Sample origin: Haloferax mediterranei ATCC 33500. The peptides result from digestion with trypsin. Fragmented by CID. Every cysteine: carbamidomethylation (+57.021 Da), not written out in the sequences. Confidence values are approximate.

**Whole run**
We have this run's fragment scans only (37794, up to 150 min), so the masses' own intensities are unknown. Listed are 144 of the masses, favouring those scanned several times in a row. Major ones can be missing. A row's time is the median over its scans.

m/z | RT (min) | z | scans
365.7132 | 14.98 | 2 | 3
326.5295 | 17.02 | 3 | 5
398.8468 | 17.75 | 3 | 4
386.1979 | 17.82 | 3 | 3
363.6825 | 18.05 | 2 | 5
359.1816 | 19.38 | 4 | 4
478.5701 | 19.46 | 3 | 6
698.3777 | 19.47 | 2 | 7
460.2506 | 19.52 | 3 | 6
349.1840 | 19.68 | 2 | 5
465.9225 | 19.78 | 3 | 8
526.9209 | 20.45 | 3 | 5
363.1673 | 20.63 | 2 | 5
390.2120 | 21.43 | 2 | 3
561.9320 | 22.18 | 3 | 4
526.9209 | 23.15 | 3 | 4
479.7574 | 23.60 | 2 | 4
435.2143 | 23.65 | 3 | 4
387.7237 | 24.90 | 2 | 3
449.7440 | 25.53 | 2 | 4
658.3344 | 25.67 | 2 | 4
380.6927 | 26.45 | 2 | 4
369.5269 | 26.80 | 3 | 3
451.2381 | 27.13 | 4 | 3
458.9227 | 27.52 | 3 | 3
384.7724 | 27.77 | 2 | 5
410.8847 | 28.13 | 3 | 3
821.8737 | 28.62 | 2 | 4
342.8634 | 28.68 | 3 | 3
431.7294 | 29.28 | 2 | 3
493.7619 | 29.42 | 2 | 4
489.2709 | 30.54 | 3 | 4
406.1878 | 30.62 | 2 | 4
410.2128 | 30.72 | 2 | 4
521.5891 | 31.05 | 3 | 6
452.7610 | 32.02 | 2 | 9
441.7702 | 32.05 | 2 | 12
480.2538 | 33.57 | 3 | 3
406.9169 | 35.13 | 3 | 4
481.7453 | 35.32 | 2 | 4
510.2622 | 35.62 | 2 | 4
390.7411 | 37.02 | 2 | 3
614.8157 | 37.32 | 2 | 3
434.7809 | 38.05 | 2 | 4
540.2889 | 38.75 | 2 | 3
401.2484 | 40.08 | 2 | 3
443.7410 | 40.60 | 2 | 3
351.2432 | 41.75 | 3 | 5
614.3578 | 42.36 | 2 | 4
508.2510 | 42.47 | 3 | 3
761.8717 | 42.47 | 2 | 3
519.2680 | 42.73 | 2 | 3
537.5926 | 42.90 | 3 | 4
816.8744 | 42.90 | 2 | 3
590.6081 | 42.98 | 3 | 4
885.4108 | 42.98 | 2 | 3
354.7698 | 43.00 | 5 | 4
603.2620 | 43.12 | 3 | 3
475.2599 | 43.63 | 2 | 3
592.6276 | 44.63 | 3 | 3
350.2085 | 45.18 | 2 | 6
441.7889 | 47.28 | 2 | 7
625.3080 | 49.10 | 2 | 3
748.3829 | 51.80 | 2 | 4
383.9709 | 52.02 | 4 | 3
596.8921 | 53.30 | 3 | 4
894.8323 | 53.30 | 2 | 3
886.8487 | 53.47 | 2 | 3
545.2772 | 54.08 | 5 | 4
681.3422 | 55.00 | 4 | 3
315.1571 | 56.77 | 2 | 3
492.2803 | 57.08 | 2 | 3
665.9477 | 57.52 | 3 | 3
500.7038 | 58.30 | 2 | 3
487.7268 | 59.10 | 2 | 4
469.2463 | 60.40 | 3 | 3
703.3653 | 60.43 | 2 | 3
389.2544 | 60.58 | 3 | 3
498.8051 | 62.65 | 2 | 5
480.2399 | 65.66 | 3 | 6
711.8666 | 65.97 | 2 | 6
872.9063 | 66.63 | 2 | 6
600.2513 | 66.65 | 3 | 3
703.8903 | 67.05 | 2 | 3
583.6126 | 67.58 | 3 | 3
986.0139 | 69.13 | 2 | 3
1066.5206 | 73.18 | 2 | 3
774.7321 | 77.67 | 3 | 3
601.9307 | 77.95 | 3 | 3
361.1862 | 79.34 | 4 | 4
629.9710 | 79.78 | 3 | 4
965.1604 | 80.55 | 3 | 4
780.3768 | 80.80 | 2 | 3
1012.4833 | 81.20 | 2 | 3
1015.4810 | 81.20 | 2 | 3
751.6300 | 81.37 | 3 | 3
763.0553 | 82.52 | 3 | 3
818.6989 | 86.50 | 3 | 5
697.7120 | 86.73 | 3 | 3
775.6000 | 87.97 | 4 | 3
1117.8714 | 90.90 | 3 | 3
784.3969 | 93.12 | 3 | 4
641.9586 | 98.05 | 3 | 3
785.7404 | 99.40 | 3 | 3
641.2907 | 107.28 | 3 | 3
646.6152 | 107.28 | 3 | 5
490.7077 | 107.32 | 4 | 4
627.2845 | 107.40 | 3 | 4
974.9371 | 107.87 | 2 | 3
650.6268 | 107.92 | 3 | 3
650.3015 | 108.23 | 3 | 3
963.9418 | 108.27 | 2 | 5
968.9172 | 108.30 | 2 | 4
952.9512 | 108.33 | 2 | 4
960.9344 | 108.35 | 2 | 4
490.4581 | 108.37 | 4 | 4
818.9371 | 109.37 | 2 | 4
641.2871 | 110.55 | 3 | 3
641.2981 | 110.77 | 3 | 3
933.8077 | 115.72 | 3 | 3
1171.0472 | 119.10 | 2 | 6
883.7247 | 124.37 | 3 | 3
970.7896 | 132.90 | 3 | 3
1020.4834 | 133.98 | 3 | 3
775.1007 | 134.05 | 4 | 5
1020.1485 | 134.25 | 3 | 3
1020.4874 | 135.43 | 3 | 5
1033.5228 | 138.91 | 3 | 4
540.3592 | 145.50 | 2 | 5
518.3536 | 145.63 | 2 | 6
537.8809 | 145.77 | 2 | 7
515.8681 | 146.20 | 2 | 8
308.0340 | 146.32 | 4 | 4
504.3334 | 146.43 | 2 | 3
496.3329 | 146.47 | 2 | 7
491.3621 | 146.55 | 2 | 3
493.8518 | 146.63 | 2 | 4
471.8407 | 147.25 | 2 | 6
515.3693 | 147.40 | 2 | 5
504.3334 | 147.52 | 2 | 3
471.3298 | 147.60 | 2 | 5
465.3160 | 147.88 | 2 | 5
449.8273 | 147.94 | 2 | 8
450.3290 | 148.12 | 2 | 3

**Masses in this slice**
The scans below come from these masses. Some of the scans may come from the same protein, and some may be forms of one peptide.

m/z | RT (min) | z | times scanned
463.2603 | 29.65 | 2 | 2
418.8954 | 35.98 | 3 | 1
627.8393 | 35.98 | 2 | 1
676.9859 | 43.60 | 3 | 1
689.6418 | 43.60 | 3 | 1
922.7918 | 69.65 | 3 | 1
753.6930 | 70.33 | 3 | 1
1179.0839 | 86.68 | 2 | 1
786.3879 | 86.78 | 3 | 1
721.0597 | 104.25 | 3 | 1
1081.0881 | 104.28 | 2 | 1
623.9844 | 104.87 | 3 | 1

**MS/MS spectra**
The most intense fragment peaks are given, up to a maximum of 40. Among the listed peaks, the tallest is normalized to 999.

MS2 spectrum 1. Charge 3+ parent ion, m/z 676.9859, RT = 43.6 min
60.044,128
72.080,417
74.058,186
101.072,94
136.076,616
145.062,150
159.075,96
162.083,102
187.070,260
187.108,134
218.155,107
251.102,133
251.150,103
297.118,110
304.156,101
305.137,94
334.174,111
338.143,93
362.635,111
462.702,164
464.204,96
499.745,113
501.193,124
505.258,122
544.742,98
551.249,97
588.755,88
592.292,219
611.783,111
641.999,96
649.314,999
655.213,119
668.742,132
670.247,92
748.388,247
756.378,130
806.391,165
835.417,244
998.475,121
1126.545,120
Best hit: GESGSTPSVTGAYSVGSATDAK
Confidence in the match: strong
Close rivals: none
Assigned peaks:
60.044,immonium S
72.080,immonium V
74.058,immonium T
136.076,immonium Y
145.062,int SG
159.075,a2+
187.070,b2+
187.108,int SV
251.102,int YS
499.745,y10++
501.193,b6-H2O+
505.258,y5+
592.292,y6+
649.314,y7+
748.388,y8+
806.391,y17++
835.417,y9+
998.475,y10+
1126.545,y12+

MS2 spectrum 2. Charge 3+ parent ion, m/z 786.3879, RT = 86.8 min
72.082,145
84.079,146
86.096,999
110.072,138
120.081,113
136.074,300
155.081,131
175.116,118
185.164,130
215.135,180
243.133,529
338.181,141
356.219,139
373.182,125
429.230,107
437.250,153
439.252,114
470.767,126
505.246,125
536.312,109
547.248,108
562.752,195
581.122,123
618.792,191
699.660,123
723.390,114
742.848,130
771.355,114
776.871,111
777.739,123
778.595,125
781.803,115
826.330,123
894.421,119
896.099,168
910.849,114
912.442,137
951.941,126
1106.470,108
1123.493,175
Best hit: LELTLDTAYTLDNNDEVVYR
Confidence in the match: strong
Close rivals: none
Assigned peaks:
72.082,immonium V
86.096,immonium L/I
136.074,immonium Y
175.116,y1+
215.135,a2+
243.133,b2+
338.181,y2+
356.219,b3+
437.250,y3+
439.252,b4-H2O+
536.312,y4+
618.792,y10++
894.421,y7+
1106.470,y9-NH3+
1123.493,y9+

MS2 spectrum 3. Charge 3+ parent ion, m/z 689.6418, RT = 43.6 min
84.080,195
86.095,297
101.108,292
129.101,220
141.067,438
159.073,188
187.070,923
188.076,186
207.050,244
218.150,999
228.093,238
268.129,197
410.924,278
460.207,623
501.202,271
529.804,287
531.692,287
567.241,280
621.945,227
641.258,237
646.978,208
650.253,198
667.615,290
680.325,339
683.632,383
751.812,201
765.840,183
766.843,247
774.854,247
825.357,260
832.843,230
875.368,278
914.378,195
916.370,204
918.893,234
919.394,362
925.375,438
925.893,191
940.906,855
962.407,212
Best hit: unidentified

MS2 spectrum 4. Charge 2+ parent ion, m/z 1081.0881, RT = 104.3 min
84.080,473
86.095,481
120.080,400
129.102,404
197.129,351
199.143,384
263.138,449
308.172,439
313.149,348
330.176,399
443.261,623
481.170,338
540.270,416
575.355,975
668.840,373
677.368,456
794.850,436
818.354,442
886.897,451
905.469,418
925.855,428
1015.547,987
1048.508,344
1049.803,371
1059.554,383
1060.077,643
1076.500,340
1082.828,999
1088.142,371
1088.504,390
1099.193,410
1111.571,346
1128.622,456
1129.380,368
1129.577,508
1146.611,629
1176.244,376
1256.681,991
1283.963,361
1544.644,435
Best hit: (carb)-TGKLSFEVQLPEVDPAFIK
Confidence in the match: very weak
Close rivals: TGK(carb)LSFEVQLPEVDPAFIK (very weak)
Assigned peaks (first sequence):
84.080,immonium K-NH3
86.095,immonium L/I
120.080,immonium F
129.102,y1-H2O+
313.149,b3-NH3+
330.176,b3+
443.261,b4+
575.355,y5+
677.368,b6+
905.469,b8+
1015.547,y9+
1128.622,y10+
1129.577,b10-NH3+
1146.611,b10+
1256.681,y11+

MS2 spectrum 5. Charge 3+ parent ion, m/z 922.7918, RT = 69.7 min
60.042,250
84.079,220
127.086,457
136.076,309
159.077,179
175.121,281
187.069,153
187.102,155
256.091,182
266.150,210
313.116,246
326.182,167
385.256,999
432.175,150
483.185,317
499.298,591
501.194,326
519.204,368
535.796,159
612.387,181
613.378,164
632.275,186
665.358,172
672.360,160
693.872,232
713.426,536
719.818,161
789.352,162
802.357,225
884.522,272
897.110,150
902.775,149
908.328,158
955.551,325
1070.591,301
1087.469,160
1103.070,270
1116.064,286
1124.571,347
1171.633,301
Best hit: GESGSTPSVTGAYSVGSATDAK(carb)TLNPIR
Confidence in the match: strong
Close rivals: none
Assigned peaks:
136.076,immonium Y
159.077,a2+
175.121,y1+
187.069,b2+
256.091,b3-H2O+
313.116,b4-H2O+
385.256,y3+
499.298,y4+
501.194,b6-H2O+
519.204,b6+
535.796,y9++
612.387,y5+
665.358,y12++
693.872,y13++
713.426,y6+
802.357,b9+
884.522,y7+
955.551,y8+
1070.591,y9+
1116.064,y22-NH3++
1124.571,y22++
1171.633,y10+

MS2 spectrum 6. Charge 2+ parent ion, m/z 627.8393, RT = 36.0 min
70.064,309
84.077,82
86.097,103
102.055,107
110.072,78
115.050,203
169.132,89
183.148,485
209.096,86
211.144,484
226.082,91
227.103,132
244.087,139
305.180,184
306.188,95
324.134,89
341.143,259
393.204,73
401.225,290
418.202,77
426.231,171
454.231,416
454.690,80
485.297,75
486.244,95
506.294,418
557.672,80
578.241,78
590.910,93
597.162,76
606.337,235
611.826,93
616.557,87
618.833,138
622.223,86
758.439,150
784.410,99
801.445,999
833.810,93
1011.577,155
Best hit: GGEPIPVEK(carb)TGK
Confidence in the match: weak
Close rivals: none
Assigned peaks:
70.064,immonium P
86.097,immonium L/I
102.055,immonium E
115.050,b2+
183.148,int PI-CO
211.144,int PI
226.082,b3-H2O+
227.103,int EP
305.180,y3+
341.143,b4+
401.225,y7++
426.231,a5+
454.231,b5+
506.294,y9++
618.833,p-H2O++
784.410,y7-NH3+
801.445,y7+
1011.577,y9+

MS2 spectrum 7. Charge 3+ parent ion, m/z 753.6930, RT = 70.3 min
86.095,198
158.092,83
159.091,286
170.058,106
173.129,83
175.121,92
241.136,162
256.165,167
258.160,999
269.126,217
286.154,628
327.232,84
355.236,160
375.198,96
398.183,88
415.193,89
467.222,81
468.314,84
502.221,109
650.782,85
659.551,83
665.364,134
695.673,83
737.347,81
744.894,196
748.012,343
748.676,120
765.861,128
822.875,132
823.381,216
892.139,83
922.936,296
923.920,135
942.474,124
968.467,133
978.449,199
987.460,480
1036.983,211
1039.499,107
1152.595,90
Best hit: WVESIDTDDKQNYEFTLR
Confidence in the match: strong
Close rivals: none
Assigned peaks:
86.095,immonium L/I
158.092,y1-NH3+
159.091,immonium W
175.121,y1+
258.160,a2+
286.154,b2+
415.193,b3+
502.221,b4+
650.782,b11-NH3++
665.364,y5+
748.012,p-NH3+++
822.875,y13++
823.381,y13++ isotope
922.936,y15++
942.474,y7+
978.449,y16-H2O++
987.460,y16++
1036.983,y17++

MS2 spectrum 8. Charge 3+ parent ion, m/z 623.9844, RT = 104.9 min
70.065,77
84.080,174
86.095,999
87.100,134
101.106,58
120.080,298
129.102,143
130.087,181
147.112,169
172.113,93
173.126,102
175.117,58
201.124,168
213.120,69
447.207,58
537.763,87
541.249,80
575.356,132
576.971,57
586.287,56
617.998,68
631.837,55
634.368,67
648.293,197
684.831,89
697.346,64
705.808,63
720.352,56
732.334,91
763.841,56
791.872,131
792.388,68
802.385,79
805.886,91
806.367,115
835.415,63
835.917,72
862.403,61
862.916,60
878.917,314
Best hit: LSFEVQLPEVDPAFIK with a calcium ion in place of two protons (+37.947 Da) (unlocalised)
Confidence in the match: weak
Close rivals: none
Assigned peaks:
70.065,immonium P
84.080,immonium K-NH3
86.095,immonium L/I
87.100,immonium L/I isotope
101.106,immonium K
120.080,immonium F
129.102,y1-H2O+
130.087,y1-NH3+
147.112,y1+
173.126,a2+
201.124,b2+
575.356,y5+
586.287,y15+++
697.346,y12++
835.415,y14++
835.917,y14++ isotope
878.917,y15++

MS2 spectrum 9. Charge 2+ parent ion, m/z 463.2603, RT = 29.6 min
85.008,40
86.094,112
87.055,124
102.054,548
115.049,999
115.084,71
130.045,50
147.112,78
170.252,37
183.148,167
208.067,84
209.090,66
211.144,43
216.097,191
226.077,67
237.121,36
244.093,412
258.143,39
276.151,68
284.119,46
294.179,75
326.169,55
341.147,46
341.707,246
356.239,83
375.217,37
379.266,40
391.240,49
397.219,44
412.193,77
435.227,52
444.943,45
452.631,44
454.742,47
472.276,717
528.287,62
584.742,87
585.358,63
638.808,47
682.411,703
Best hit: GGEPIPVEK
Confidence in the match: strong
Close rivals: none
Assigned peaks:
86.094,immonium L/I
87.055,a2+
102.054,immonium E
115.049,b2+
147.112,y1+
183.148,int PI-CO
211.144,int PI
216.097,a3+
244.093,b3+
258.143,y2-H2O+
276.151,y2+
326.169,int PVE
341.147,b4+
341.707,y6++
375.217,y3+
397.219,y7-H2O++
454.742,p-NH3++
472.276,y4+
585.358,y5+
682.411,y6+

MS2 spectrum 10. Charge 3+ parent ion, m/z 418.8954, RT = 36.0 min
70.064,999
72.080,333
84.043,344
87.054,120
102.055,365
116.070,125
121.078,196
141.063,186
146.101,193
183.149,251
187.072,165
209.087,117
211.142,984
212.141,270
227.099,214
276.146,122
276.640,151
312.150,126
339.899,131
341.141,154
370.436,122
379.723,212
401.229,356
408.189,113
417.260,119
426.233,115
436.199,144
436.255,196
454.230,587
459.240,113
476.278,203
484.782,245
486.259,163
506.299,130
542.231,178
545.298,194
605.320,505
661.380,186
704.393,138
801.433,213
Relative to scan 9, this peptide measures about 329.16 Da heavier. The peaks in common include scan 9's b4+. Shifted by that mass, divided by the ion's charge: that scan's y1+ to 476.278 (y4+ here), y2+ to 605.320 (y5+ here), y4+ to 801.433 (y7+ here), y6++ to 506.299 (y9++ here).
Best hit: GGEPIPVEKTGK(carb)
Confidence in the match: strong
Close rivals: none
Assigned peaks:
70.064,immonium P
72.080,immonium V
84.043,immonium E-H2O
87.054,a2+
102.055,immonium E
341.141,b4+
401.229,y7++
426.233,a5+
454.230,b5+
476.278,y4+
506.299,y9++
605.320,y5+
704.393,y6+
801.433,y7+

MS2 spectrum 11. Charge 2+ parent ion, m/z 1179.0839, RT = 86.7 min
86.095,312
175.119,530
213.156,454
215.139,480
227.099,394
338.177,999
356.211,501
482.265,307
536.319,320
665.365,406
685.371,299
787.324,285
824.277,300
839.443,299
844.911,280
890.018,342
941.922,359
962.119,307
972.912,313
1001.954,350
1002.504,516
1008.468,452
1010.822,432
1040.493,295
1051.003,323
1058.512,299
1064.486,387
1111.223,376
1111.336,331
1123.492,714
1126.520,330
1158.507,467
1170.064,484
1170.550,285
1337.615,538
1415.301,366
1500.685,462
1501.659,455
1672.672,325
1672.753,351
The same neutral mass as scan 2, in a different charge state and at about the same time. The peaks in common include scan 2's b3+, y1+, y2+, y4+ and y9+.
Best hit: LELTLDTAYTLDNNDEVVYR
Confidence in the match: very strong
Close rivals: none
Assigned peaks:
86.095,immonium L/I
175.119,y1+
215.139,a2+
338.177,y2+
356.211,b3+
536.319,y4+
665.365,y5+
685.371,b6+
839.443,b8-H2O+
941.922,y16-H2O++
1002.504,b9-H2O+
1008.468,y8+
1123.492,y9+
1170.064,p-H2O++
1170.550,p-NH3++
1337.615,y11+
1500.685,y12+
1672.753,y14+

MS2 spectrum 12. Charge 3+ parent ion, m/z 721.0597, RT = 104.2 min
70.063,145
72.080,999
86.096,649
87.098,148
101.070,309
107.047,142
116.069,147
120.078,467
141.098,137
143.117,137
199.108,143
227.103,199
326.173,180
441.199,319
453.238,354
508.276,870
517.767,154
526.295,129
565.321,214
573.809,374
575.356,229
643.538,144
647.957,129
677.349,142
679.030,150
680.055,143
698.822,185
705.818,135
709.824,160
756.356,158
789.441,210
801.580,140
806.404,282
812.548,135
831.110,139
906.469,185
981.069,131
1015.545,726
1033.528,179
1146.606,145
Best hit: (carb)-TGKLSFEVQLPEVDPAFIK
Confidence in the match: very weak
Close rivals: TGK(carb)LSFEVQLPEVDPAFIK (very weak)
Assigned peaks (first sequence):
70.063,immonium P
72.080,immonium V
86.096,immonium L/I
87.098,immonium L/I isotope
101.070,immonium Q
120.078,immonium F
199.108,int PE-CO
227.103,int PE
326.173,int PEV
441.199,int PEVD
453.238,b8++
508.276,y9++
573.809,b10++
575.356,y5+
677.349,b6+
789.441,y7+
806.404,b7+
1015.545,y9+
1033.528,b9+
1146.606,b10+

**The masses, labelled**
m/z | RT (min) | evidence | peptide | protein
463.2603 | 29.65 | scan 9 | GGEPIPVEK | Dipeptide/oligopeptide/nickel ABC transporter periplasmic substrate-binding protein (M0J317)
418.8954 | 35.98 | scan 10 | GGEPIPVEKTGK(carb) | Dipeptide/oligopeptide/nickel ABC transporter periplasmic substrate-binding protein (M0J317)
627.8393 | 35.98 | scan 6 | GGEPIPVEK(carb)TGK (only a guess) | Dipeptide/oligopeptide/nickel ABC transporter periplasmic substrate-binding protein (M0J317), if the peptide is right
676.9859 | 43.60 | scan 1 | GESGSTPSVTGAYSVGSATDAK | Dipeptide/oligopeptide/nickel ABC transporter periplasmic substrate-binding protein (M0J317)
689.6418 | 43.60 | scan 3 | not assigned | -
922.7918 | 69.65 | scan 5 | GESGSTPSVTGAYSVGSATDAK(carb)TLNPIR | Dipeptide/oligopeptide/nickel ABC transporter periplasmic substrate-binding protein (M0J317)
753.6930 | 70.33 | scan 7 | WVESIDTDDKQNYEFTLR | Dipeptide/oligopeptide/nickel ABC transporter periplasmic substrate-binding protein (M0J317)
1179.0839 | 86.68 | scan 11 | LELTLDTAYTLDNNDEVVYR | Dipeptide/oligopeptide/nickel ABC transporter periplasmic substrate-binding protein (M0J317)
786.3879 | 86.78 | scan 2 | LELTLDTAYTLDNNDEVVYR | Dipeptide/oligopeptide/nickel ABC transporter periplasmic substrate-binding protein (M0J317)
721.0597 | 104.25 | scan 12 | (carb)-TGKLSFEVQLPEVDPAFIK (only a guess) | Dipeptide/oligopeptide/nickel ABC transporter periplasmic substrate-binding protein (M0J317), if the peptide is right
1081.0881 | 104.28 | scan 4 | (carb)-TGKLSFEVQLPEVDPAFIK (only a guess) | Dipeptide/oligopeptide/nickel ABC transporter periplasmic substrate-binding protein (M0J317), if the peptide is right
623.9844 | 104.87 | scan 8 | LSFEVQLPEVDPAFIK with a calcium ion in place of two protons (+37.947 Da); the site is not settled (only a guess) | Dipeptide/oligopeptide/nickel ABC transporter periplasmic substrate-binding protein (M0J317), if the peptide is right

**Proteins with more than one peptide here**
- Scans 1, 2, 5, 7, 9, 10 and 11: 6 peptides of Dipeptide/oligopeptide/nickel ABC transporter periplasmic substrate-binding protein (C439_05115, M0J317). These scans cover residues 239-266, 276-313 and 356-367 of its 604 residues. Scans 4, 6, 8 and 12 may belong here too.